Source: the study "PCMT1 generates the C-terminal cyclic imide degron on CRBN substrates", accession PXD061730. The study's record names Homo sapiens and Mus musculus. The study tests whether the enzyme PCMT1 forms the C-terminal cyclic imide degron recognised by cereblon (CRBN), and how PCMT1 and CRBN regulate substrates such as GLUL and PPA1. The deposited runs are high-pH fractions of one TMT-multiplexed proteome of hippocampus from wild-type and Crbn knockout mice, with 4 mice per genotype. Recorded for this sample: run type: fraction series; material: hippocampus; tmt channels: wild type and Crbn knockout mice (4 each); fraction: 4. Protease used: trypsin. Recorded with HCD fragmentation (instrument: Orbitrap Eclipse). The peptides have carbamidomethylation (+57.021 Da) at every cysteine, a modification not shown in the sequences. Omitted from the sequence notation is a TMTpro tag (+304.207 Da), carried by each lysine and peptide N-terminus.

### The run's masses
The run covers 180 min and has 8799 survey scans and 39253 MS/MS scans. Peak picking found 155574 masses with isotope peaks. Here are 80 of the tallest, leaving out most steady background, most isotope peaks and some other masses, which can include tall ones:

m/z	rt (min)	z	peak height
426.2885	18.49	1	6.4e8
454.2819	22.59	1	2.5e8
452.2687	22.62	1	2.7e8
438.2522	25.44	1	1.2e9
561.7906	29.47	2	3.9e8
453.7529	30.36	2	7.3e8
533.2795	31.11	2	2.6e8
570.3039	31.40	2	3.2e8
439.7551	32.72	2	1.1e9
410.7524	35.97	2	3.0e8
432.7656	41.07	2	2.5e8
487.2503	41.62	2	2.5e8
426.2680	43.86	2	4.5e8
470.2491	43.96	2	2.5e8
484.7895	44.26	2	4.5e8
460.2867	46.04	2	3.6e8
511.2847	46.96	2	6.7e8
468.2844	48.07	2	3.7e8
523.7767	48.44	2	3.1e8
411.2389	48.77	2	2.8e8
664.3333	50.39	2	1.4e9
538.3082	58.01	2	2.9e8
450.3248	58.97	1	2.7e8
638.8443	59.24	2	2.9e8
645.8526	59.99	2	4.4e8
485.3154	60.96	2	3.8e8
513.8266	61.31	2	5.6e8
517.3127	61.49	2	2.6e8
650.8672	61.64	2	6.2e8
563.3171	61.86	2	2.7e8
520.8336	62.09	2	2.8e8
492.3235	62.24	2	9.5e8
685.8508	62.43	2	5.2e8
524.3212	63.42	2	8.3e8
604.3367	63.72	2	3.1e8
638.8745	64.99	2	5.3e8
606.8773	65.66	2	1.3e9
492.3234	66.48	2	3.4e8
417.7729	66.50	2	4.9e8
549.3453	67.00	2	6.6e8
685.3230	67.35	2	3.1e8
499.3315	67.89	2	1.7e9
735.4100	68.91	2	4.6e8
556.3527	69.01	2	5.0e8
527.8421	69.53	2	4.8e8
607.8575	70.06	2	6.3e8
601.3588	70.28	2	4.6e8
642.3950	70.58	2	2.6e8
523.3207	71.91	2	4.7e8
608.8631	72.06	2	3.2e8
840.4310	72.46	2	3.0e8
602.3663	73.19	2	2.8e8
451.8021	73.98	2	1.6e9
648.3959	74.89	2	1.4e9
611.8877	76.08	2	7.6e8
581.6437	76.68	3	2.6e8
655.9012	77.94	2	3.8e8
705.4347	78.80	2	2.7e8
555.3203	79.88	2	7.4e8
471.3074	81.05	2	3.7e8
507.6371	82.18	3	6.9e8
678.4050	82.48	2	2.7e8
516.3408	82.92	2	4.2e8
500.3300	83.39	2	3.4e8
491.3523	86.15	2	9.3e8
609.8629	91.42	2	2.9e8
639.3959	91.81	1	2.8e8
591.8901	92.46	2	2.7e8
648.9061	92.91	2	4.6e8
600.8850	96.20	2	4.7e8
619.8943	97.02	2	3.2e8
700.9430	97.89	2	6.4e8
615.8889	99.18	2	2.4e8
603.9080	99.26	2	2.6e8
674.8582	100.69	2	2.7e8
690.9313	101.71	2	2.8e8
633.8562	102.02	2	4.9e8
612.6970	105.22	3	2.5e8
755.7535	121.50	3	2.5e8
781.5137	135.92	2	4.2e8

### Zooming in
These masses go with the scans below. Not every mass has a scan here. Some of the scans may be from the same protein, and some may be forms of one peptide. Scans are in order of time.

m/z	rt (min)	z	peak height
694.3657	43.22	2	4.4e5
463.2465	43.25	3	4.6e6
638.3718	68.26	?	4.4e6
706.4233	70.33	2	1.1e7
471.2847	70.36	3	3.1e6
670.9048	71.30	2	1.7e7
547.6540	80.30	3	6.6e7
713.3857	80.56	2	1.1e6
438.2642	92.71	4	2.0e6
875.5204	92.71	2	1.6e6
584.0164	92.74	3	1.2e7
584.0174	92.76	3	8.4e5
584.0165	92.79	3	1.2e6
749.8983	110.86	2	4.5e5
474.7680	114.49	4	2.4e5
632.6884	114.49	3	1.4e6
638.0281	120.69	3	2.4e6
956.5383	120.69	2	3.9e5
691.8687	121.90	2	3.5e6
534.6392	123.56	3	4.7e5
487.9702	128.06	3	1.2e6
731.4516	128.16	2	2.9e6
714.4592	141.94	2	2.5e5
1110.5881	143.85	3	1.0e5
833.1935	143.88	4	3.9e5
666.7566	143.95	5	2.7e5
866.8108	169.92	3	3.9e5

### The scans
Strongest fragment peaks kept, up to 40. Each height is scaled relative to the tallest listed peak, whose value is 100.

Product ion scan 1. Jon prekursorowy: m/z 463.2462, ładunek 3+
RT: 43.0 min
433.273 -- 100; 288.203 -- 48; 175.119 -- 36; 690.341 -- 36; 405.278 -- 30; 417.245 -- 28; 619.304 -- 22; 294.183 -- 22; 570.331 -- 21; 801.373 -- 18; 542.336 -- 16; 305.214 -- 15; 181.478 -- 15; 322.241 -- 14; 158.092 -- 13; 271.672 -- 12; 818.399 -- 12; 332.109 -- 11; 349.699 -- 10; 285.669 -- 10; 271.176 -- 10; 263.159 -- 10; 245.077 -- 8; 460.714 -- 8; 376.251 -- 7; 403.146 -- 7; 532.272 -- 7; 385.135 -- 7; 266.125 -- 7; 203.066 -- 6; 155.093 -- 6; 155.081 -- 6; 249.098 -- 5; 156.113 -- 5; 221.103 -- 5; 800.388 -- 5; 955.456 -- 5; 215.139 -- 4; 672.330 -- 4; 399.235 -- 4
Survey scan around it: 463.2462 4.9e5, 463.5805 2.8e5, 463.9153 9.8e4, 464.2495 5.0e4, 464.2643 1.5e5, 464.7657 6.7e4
Interpreted peaks: 433.27 -> b1, 288.20 -> y2, 175.12 -> y1, 690.34 -> y6, 405.28 -> a1, 417.25 -> y3, 619.30 -> y5, 570.33 -> b2, 801.37 -> y7-NH3, 542.34 -> a2, 305.21 -> intact tag, 158.09 -> y1-NH3, 818.40 -> y7, 332.11 -> int SDE, 349.70 -> b3 2+, 285.67 -> b2 2+, 271.18 -> y2-NH3, 245.08 -> int DE, 403.15 -> int ASDE, 532.27 -> y4, 266.13 -> int HQ, 203.07 -> int SD, 800.39 -> y7-H2O, 955.46 -> y8, 672.33 -> y6-H2O, 399.24 -> y3-H2O
Likeliest peptide: QHQASDEIR (99%)
From: Spectrin beta chain, erythrocytic (Sptb, P15508)

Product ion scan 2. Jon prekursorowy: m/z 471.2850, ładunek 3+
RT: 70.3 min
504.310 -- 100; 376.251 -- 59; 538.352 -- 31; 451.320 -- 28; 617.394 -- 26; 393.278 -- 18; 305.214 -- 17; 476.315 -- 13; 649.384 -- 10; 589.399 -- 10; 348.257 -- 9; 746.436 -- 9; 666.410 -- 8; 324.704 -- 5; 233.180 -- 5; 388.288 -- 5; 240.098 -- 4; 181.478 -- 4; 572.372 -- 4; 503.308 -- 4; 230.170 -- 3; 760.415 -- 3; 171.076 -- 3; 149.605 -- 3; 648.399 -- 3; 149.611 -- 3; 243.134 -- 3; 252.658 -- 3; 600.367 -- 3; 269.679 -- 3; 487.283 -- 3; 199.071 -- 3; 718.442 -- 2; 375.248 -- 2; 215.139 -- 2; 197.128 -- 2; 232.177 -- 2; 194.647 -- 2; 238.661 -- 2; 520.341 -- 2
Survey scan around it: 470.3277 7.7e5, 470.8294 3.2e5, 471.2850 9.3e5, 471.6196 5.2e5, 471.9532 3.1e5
Interpreted peaks: 504.31 -> b2, 376.25 -> b1, 538.35 -> y2, 451.32 -> y1, 617.39 -> b3, 305.21 -> intact tag, 476.32 -> a2, 649.38 -> y3-NH3, 589.40 -> a3, 348.26 -> a1, 746.44 -> b4, 666.41 -> y3, 324.70 -> y3-H2O 2+, 648.40 -> y3-H2O, 243.13 -> int LE, 600.37 -> b3-NH3, 269.68 -> y2 2+, 487.28 -> b2-NH3, 718.44 -> a4, 215.14 -> int LE-CO, 520.34 -> y2-H2O
Likeliest peptide: AQLEQSK (99%)
From: Spectrin beta chain, erythrocytic (Sptb, P15508) (or a close relative)

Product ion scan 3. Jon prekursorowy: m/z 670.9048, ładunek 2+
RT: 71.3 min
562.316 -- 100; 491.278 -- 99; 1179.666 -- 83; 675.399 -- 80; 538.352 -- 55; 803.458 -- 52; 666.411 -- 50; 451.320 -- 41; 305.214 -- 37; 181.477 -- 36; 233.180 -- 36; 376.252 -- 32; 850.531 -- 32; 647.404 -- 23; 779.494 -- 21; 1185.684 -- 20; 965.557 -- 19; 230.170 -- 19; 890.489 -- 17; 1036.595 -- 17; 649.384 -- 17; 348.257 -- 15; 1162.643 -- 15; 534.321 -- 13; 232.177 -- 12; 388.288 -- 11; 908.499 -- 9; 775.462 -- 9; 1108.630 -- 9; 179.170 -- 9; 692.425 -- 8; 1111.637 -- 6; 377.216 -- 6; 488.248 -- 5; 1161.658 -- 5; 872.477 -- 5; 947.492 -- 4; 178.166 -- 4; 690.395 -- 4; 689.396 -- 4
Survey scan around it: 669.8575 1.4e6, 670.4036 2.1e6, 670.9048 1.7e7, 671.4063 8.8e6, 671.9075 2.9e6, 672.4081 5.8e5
Interpreted peaks: 562.32 -> b3, 491.28 -> b2, 675.40 -> b4, 538.35 -> y2, 803.46 -> b5, 666.41 -> y3, 451.32 -> y1, 305.21 -> intact tag, 376.25 -> b1, 850.53 -> y5, 647.40 -> a4, 779.49 -> y4, 965.56 -> y6, 890.49 -> b6, 649.38 -> y3-NH3, 348.26 -> a1, 534.32 -> a3, 775.46 -> a5, 872.48 -> b6-H2O
Likeliest peptide: ADAIQSK (99%)
From: Spectrin beta chain, erythrocytic (Sptb, P15508)

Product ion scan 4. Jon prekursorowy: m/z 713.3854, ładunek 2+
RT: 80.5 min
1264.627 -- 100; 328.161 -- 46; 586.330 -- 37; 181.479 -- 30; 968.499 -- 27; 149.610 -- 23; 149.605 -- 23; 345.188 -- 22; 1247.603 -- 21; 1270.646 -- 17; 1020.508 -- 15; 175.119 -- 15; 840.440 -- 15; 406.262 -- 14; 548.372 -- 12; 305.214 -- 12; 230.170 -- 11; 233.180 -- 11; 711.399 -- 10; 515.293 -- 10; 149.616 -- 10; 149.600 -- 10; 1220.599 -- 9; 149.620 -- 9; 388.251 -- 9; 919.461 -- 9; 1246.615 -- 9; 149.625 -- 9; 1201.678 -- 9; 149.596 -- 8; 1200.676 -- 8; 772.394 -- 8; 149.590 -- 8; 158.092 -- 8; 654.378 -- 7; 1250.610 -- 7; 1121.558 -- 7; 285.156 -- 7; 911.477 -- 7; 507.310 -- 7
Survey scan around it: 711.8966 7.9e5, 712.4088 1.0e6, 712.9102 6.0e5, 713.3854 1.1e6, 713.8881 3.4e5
Interpreted peaks: 328.16 -> y3-NH3, 586.33 -> y6, 968.50 -> b7, 345.19 -> y3, 1020.51 -> y10, 175.12 -> y1, 840.44 -> b5, 406.26 -> b1, 305.21 -> intact tag, 711.40 -> b4, 515.29 -> y5, 919.46 -> y9, 772.39 -> y8, 158.09 -> y1-NH3, 654.38 -> b3, 285.16 -> y6-NH3 2+, 911.48 -> b6, 507.31 -> b2
Likeliest peptide: TTFGEAGLP(+15.99)GR (75%)
From: Type IV collagen alpha 6 chain (Col4a6, Q9ESQ1), if the peptide is right

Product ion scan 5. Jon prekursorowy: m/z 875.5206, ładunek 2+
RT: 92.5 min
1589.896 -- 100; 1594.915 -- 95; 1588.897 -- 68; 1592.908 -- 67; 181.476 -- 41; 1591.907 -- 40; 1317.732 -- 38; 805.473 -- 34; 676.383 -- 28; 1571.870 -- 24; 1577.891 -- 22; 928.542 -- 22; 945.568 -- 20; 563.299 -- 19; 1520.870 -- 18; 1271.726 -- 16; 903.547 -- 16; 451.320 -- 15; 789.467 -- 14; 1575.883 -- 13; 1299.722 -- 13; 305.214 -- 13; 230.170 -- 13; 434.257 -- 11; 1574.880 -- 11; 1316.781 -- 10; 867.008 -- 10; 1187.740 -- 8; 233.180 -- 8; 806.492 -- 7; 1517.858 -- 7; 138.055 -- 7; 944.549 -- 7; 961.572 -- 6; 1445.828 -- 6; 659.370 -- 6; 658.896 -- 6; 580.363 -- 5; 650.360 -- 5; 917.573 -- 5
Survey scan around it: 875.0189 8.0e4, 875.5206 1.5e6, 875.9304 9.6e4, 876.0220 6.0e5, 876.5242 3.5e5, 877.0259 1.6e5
Interpreted peaks: 805.47 -> y4, 676.38 -> b3, 928.54 -> b5-NH3, 945.57 -> b5, 563.30 -> b2, 1271.73 -> a8, 451.32 -> y1, 789.47 -> b4, 1299.72 -> b8, 305.21 -> intact tag, 434.26 -> b1, 1316.78 -> y8, 867.01 -> precursor-NH3 2+, 1187.74 -> y7, 944.55 -> y5-NH3, 961.57 -> y5, 658.90 -> y8 2+, 580.36 -> y2, 650.36 -> b8 2+, 917.57 -> a5
Likeliest peptide: EELLRPQEK (99%)
From: Na(+)/H(+) exchange regulatory cofactor NHE-RF1 (Nherf1, P70441)

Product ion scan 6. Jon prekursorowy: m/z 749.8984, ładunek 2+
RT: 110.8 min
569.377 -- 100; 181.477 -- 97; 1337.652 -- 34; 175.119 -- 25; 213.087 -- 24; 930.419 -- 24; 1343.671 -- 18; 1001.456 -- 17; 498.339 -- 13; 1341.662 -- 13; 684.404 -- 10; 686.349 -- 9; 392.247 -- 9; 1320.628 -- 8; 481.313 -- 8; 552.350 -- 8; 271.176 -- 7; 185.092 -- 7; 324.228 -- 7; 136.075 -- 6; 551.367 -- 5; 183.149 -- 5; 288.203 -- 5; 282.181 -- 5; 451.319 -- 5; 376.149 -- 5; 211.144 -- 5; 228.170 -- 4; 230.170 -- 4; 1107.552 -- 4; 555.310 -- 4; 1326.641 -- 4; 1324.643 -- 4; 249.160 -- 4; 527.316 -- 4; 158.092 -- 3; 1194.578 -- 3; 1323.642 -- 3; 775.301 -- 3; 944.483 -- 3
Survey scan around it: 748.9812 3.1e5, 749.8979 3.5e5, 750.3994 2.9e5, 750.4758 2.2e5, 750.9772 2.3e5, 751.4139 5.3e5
Interpreted peaks: 569.38 -> y5, 175.12 -> y1, 930.42 -> b5, 1001.46 -> b6, 498.34 -> y4, 684.40 -> y6, 686.35 -> b3, 392.25 -> b1, 481.31 -> y4-NH3, 552.35 -> y5-NH3, 271.18 -> y2-NH3, 324.23 -> int PLL, 136.08 -> immonium Y, 183.15 -> int PL-CO, 288.20 -> y2, 282.18 -> int APL, 211.14 -> int PL, 1107.55 -> y9, 555.31 -> b2, 527.32 -> a2, 158.09 -> y1-NH3, 944.48 -> y8
Likeliest peptide: SYMEDAPLLR (99%)
From: Tuberin (Tsc2, Q61037)

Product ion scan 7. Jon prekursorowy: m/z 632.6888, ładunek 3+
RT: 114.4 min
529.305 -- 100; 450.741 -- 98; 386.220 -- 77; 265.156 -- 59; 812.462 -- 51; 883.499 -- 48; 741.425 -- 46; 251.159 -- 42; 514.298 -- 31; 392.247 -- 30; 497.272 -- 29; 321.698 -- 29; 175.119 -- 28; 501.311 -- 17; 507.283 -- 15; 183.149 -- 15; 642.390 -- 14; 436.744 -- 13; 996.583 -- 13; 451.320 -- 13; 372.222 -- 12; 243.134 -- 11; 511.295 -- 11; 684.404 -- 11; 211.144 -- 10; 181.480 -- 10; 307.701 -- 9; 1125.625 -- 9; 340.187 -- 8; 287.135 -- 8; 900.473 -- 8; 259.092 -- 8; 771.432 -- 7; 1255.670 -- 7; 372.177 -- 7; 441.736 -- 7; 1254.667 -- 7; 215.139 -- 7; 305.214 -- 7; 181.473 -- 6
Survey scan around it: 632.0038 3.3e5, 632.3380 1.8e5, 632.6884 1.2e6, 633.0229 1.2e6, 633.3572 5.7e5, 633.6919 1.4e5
Interpreted peaks: 529.31 -> b2, 450.74 -> b5 2+, 386.22 -> b4 2+, 265.16 -> b2 2+, 812.46 -> y8, 883.50 -> y9, 741.43 -> y7, 514.30 -> y4, 392.25 -> b1, 497.27 -> y4-NH3, 321.70 -> b3 2+, 175.12 -> y1, 501.31 -> a2, 507.28 -> b6 2+, 183.15 -> int IP-CO, 642.39 -> b3, 996.58 -> y10, 243.13 -> int LE, 511.30 -> b2-H2O, 684.40 -> y6, 211.14 -> int IP, 1125.63 -> y11, 340.19 -> int PIE, 287.14 -> y2-NH3, 900.47 -> b5, 259.09 -> int EE, 771.43 -> b4, 1255.67 -> y12 iso1, 372.18 -> int LEE, 441.74 -> b5-H2O 2+, 1254.67 -> y12, 215.14 -> int LE-CO, 305.21 -> intact tag
Likeliest peptide: SHLEELAAGGIPIER (99%)
From: Tuberin (Tsc2, Q61037)

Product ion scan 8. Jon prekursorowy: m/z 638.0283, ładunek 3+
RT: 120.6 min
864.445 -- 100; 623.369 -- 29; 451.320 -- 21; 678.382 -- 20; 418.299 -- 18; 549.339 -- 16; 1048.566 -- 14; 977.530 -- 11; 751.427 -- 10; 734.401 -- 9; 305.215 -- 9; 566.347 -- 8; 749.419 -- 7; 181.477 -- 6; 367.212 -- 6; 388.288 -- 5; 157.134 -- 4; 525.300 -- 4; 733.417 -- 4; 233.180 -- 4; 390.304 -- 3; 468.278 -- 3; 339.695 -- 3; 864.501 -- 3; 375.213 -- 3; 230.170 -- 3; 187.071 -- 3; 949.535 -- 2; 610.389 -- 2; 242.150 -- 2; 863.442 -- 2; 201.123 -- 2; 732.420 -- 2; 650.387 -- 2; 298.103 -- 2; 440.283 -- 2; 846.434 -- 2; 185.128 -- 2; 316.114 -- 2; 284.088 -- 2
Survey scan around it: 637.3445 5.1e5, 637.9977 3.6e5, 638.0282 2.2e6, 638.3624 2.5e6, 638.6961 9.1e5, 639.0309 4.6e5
Interpreted peaks: 864.45 -> b5, 623.37 -> y3, 451.32 -> y1, 678.38 -> b3, 418.30 -> b1, 549.34 -> b2, 1048.57 -> b7, 977.53 -> b6, 751.43 -> y4, 734.40 -> y4-NH3, 305.22 -> intact tag, 566.35 -> y2, 749.42 -> b4, 367.21 -> y4-H2O 2+, 157.13 -> int IA-CO, 733.42 -> y4-H2O, 390.30 -> a1, 468.28 -> y6 2+, 187.07 -> int AD, 949.54 -> a6, 242.15 -> int IQ, 650.39 -> a3, 298.10 -> int EAD-H2O, 846.43 -> b5-H2O, 185.13 -> int IA, 316.11 -> int EAD
Likeliest peptide: LMEADIAIQGDK (99%)
From: Spectrin beta chain, erythrocytic (Sptb, P15508)

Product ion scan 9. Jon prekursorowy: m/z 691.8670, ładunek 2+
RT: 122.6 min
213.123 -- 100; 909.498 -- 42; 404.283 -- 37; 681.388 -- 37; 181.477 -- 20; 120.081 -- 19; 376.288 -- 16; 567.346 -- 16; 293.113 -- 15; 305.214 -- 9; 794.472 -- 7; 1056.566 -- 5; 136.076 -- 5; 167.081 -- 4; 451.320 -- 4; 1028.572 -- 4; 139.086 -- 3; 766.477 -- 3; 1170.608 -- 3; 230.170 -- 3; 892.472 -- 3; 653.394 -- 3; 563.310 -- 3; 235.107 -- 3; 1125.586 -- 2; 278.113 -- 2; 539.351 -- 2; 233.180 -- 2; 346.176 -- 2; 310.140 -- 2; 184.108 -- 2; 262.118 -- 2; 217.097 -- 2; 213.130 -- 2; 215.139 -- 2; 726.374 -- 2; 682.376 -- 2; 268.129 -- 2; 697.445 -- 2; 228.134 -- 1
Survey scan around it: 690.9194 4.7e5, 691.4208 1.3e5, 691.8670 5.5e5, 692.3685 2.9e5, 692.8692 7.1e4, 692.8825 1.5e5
Interpreted peaks: 213.12 -> y2, 909.50 -> b5, 404.28 -> b1, 681.39 -> b3, 120.08 -> immonium F, 376.29 -> a1, 567.35 -> b2, 305.21 -> intact tag, 794.47 -> b4, 1056.57 -> b6, 136.08 -> immonium Y, 1028.57 -> a6, 766.48 -> a4, 1170.61 -> b7, 892.47 -> b5-NH3, 653.39 -> a3, 278.11 -> int YN, 539.35 -> a2, 310.14 -> y3-NH3, 262.12 -> int FN, 228.13 -> int NL
Likeliest peptide: VYNLDFNPP (99%)
From: Adenylate kinase 4, mitochondrial (Ak4, Q9WUR9)

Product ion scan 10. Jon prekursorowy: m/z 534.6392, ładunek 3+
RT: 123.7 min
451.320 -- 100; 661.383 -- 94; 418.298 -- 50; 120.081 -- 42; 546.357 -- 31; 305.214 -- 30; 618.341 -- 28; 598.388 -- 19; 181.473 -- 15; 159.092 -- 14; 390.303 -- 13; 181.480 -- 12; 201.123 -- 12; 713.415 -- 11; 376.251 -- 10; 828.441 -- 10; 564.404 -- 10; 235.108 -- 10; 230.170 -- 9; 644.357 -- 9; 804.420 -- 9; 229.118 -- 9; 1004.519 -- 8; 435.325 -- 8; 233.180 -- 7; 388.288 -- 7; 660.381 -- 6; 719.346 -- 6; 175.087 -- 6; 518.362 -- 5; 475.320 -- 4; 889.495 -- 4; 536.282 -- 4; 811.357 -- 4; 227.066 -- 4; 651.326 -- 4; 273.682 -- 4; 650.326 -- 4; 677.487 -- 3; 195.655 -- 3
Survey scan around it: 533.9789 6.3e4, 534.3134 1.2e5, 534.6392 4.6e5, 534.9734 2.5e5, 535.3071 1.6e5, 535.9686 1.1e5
Interpreted peaks: 451.32 -> y1, 661.38 -> b3, 418.30 -> b1, 120.08 -> immonium F, 546.36 -> b2, 305.21 -> intact tag, 598.39 -> y2, 390.30 -> a1, 201.12 -> int DL-CO, 713.42 -> y3, 828.44 -> y4, 644.36 -> b3-NH3, 229.12 -> int DL, 1004.52 -> b6, 518.36 -> a2, 889.50 -> b5
Likeliest peptide: LQDLDDFK (99%)
From: Spectrin beta chain, erythrocytic (Sptb, P15508)

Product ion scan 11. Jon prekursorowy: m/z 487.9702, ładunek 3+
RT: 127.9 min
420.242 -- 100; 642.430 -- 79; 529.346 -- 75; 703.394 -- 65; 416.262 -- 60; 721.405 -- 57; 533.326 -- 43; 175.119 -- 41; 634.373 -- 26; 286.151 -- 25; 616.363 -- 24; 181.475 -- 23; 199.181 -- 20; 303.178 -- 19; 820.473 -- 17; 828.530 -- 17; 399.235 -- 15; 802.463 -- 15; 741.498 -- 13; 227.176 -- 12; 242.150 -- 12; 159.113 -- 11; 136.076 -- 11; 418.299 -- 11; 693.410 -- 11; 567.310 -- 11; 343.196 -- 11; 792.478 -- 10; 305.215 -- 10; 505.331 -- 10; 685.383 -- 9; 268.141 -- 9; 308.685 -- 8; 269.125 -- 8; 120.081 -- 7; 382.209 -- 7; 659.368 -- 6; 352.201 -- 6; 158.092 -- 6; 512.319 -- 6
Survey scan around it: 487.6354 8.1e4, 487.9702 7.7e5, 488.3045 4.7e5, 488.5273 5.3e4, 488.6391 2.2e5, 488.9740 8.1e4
Interpreted peaks: 420.24 -> b1, 642.43 -> y5, 529.35 -> y4, 703.39 -> b4-H2O, 416.26 -> y3, 721.41 -> b4, 533.33 -> b2, 175.12 -> y1, 634.37 -> b3, 286.15 -> y2-NH3, 616.36 -> b3-H2O, 199.18 -> int LI-CO, 303.18 -> y2, 820.47 -> b5, 828.53 -> y7, 399.24 -> y3-NH3, 802.46 -> b5-H2O, 741.50 -> y6, 227.18 -> int LI, 242.15 -> int LQ, 693.41 -> a4, 792.48 -> a5, 305.22 -> intact tag, 505.33 -> a2, 158.09 -> y1-NH3, 512.32 -> y4-NH3
Likeliest peptide: DLTSVLILQR (99%)
From: Spectrin beta chain, erythrocytic (Sptb, P15508)

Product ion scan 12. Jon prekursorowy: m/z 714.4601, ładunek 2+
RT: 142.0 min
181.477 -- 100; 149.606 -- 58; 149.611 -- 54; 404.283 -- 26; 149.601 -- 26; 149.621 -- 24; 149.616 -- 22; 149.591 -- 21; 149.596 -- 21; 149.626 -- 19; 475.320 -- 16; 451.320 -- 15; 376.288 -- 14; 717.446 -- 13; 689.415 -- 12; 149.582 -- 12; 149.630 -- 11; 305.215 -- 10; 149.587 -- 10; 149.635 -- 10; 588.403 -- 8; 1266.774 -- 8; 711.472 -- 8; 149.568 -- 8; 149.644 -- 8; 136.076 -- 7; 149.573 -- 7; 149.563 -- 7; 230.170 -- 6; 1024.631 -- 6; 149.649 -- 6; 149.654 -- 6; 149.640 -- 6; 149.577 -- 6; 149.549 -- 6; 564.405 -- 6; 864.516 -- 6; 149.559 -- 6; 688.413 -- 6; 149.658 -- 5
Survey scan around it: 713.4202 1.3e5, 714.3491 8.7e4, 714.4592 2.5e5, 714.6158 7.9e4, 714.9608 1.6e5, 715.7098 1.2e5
Interpreted peaks: 404.28 -> b1, 475.32 -> b2, 451.32 -> y1, 376.29 -> a1, 717.45 -> b4, 305.22 -> intact tag, 588.40 -> b3, 711.47 -> y3, 1024.63 -> y6, 564.41 -> y2, 864.52 -> b5
Likeliest peptide: VALEFLK (99%)
From: Protein N-lysine methyltransferase METTL21A (Mettl21A, Q9CQL0)

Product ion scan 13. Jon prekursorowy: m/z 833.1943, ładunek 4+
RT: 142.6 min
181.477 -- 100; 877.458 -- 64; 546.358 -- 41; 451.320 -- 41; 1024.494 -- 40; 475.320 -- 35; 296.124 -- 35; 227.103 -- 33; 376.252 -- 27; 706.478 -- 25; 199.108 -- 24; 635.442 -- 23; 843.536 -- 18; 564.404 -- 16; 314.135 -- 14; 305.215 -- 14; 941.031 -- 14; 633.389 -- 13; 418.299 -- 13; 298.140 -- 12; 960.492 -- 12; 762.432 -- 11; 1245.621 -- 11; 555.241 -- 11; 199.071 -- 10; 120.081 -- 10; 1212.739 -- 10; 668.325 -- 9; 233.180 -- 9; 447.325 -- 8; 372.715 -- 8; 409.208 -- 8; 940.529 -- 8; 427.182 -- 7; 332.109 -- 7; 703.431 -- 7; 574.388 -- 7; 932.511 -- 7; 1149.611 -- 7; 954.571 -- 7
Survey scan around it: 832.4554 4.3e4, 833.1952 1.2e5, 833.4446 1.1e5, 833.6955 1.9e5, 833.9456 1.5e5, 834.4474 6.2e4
Interpreted peaks: 877.46 -> b6, 546.36 -> b3, 451.32 -> y1, 1024.49 -> b7, 475.32 -> b2, 296.12 -> int PES-H2O, 227.10 -> int PE, 376.25 -> b1, 706.48 -> y4, 199.11 -> int PE-CO, 635.44 -> y3, 843.54 -> y5, 564.40 -> y2, 314.14 -> int PES, 305.22 -> intact tag, 941.03 -> y14 2+ iso1, 633.39 -> b4, 298.14 -> int PEA, 960.49 -> b7-CH4SO, 762.43 -> b5, 555.24 -> int PEAEQ, 1212.74 -> y8, 668.33 -> int PEAEQL, 447.33 -> a2, 940.53 -> y14 2+, 427.18 -> int PEAE, 332.11 -> int SED, 954.57 -> y6-NH3
Likeliest peptide: AVASEDM(+15.99)PESLPEAEQLLQQHAAIK (99%)
From: Spectrin beta chain, erythrocytic (Sptb, P15508)

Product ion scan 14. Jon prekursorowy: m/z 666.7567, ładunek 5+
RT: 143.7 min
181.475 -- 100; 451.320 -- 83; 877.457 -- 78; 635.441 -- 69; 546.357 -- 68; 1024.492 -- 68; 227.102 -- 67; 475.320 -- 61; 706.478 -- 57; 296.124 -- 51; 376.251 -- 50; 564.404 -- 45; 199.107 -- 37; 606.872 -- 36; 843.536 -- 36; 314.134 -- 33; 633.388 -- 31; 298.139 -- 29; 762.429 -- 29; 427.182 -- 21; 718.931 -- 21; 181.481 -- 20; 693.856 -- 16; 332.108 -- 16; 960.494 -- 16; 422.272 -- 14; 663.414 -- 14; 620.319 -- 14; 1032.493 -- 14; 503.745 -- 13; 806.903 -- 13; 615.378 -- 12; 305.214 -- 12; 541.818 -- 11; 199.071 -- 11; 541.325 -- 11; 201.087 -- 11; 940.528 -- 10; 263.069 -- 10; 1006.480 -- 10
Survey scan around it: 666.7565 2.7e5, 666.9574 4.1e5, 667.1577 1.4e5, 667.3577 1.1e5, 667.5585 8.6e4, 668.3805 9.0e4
Same neutral mass as scan 13, at another charge. Shared peaks include that scan's b6, b7, y1, y2, y3, y4, y5 and y14 2+.
Interpreted peaks: 451.32 -> y1, 877.46 -> b6, 635.44 -> y3, 546.36 -> b3, 1024.49 -> b7, 227.10 -> int PE, 475.32 -> b2, 706.48 -> y4, 296.12 -> int PES-H2O, 376.25 -> b1, 564.40 -> y2, 199.11 -> int PE-CO, 606.87 -> y8 2+, 843.54 -> y5, 314.13 -> int PES, 633.39 -> b4, 298.14 -> int PEA, 762.43 -> b5, 427.18 -> int PEAE, 718.93 -> y10-NH3 2+, 332.11 -> int SED, 960.49 -> b7-CH4SO, 422.27 -> y5 2+, 663.41 -> y9 2+, 615.38 -> b4-H2O, 305.21 -> intact tag, 541.82 -> y7-NH3 2+, 201.09 -> int EA, 940.53 -> y14 2+, 263.07 -> int DM(+15.99), 1006.48 -> b7-H2O
Likeliest peptide: AVASEDM(+15.99)PESLPEAEQLLQQHAAIK (99%)
From: Spectrin beta chain, erythrocytic (Sptb, P15508)

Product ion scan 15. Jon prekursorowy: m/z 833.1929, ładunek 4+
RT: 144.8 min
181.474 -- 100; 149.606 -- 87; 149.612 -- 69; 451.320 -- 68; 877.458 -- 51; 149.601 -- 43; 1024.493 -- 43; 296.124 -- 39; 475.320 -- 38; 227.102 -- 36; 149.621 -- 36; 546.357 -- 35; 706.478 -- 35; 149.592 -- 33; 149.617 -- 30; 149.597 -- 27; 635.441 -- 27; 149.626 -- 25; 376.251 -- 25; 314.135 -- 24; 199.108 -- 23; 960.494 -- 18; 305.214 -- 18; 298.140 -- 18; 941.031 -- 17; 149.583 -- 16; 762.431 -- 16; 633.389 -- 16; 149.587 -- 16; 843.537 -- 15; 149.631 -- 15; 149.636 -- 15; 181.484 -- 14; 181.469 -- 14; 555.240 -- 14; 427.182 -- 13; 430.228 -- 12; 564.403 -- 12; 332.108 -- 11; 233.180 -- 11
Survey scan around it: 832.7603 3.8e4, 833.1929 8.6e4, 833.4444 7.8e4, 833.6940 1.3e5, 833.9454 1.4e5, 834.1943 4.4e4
The same neutral mass as scan 14, in a different charge state. Shared peaks include scan 14's b5, b6, b7, y1, y2, y3, y4 and y5.
Interpreted peaks: 451.32 -> y1, 877.46 -> b6, 1024.49 -> b7, 296.12 -> int PES-H2O, 475.32 -> b2, 546.36 -> b3, 706.48 -> y4, 635.44 -> y3, 376.25 -> b1, 314.14 -> int PES, 960.49 -> b7-CH4SO, 305.21 -> intact tag, 298.14 -> int PEA, 762.43 -> b5, 633.39 -> b4, 843.54 -> y5, 555.24 -> int PEAEQ, 427.18 -> int PEAE, 564.40 -> y2, 332.11 -> int SED
Likeliest peptide: AVASEDM(+15.99)PESLPEAEQLLQQHAAIK (99%)
From: Spectrin beta chain, erythrocytic (Sptb, P15508)

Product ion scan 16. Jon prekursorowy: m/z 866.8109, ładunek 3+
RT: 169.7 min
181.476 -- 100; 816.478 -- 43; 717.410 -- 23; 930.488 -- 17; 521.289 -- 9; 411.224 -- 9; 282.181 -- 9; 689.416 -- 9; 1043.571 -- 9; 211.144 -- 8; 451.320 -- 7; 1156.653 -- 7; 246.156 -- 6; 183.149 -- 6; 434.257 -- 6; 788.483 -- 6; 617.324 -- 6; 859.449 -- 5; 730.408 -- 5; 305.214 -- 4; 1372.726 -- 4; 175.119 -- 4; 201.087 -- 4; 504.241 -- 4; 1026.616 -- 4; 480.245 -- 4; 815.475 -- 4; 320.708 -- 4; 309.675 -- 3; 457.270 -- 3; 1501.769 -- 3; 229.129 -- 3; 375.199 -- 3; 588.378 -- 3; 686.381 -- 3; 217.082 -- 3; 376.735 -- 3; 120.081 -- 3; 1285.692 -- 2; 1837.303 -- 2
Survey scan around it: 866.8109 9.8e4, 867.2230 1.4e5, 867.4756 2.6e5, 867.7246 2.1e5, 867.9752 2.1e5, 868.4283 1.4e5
Interpreted peaks: 816.48 -> b5, 717.41 -> b4, 930.49 -> y8, 521.29 -> b2, 411.22 -> int PLAE, 282.18 -> int PLA, 689.42 -> a4, 1043.57 -> y9, 211.14 -> int PL, 1156.65 -> y10, 246.16 -> y2, 183.15 -> int PL-CO, 434.26 -> b1, 788.48 -> a5, 617.32 -> y5, 859.45 -> y7, 730.41 -> y6, 305.21 -> intact tag, 1372.73 -> y12, 175.12 -> y1, 201.09 -> int AE, 504.24 -> y4, 1026.62 -> b7, 1501.77 -> y13, 229.13 -> y2-NH3, 375.20 -> y3, 217.08 -> int ES, 1285.69 -> y11
Likeliest peptide: ESPVVPLAESELLAEILEEAR (99%)
From: Trans-1,2-dihydrobenzene-1,2-diol dehydrogenase (Dhdh, Q9DBB8)

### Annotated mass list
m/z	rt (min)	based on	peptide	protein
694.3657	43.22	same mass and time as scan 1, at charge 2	QHQASDEIR	Sptb
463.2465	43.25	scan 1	QHQASDEIR	Sptb
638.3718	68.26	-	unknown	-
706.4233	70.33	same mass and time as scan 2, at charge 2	AQLEQSK	Sptb (or a close relative)
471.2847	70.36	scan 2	AQLEQSK	Sptb (or a close relative)
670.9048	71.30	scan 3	ADAIQSK	Sptb
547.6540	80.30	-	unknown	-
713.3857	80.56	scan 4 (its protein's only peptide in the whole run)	TTFGEAGLP(+15.99)GR (uncertain)	Col4a6, if the peptide is right (rests on one peptide)
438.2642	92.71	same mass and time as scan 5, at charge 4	EELLRPQEK	Nherf1
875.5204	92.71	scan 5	EELLRPQEK	Nherf1
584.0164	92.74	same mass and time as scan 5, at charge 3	EELLRPQEK	Nherf1
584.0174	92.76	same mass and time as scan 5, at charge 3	EELLRPQEK	Nherf1
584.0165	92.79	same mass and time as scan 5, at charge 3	EELLRPQEK	Nherf1
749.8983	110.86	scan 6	SYMEDAPLLR	Tsc2
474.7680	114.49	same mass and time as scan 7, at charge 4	SHLEELAAGGIPIER	Tsc2
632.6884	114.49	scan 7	SHLEELAAGGIPIER	Tsc2
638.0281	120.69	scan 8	LMEADIAIQGDK	Sptb
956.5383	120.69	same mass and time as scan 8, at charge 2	LMEADIAIQGDK	Sptb
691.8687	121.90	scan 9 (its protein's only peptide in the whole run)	VYNLDFNPP	Ak4 (rests on one peptide)
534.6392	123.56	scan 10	LQDLDDFK	Sptb
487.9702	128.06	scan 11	DLTSVLILQR	Sptb
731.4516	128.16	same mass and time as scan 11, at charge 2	DLTSVLILQR	Sptb
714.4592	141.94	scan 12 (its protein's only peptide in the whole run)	VALEFLK	Mettl21A (rests on one peptide)
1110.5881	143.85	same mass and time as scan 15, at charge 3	AVASEDM(+15.99)PESLPEAEQLLQQHAAIK	Sptb
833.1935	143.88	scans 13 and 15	AVASEDM(+15.99)PESLPEAEQLLQQHAAIK	Sptb
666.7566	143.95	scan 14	AVASEDM(+15.99)PESLPEAEQLLQQHAAIK	Sptb
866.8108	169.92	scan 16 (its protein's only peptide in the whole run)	ESPVVPLAESELLAEILEEAR	Dhdh (rests on one peptide)

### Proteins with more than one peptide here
- Scans 1, 2, 3, 8, 10, 11, 13, 14 and 15: 7 peptides of Spectrin beta chain, erythrocytic (Sptb, P15508). These scans cover residues 564-575, 623-629, 660-669, 1059-1066, 1075-1099, 1862-1868 and 1964-1972 of its 2128 residues. 1 of the peptides could also come from a close relative.
- Scans 6 and 7: 2 peptides of Tuberin (Tsc2, Q61037). These scans cover residues 284-293 and 1348-1362 of its 1814 residues.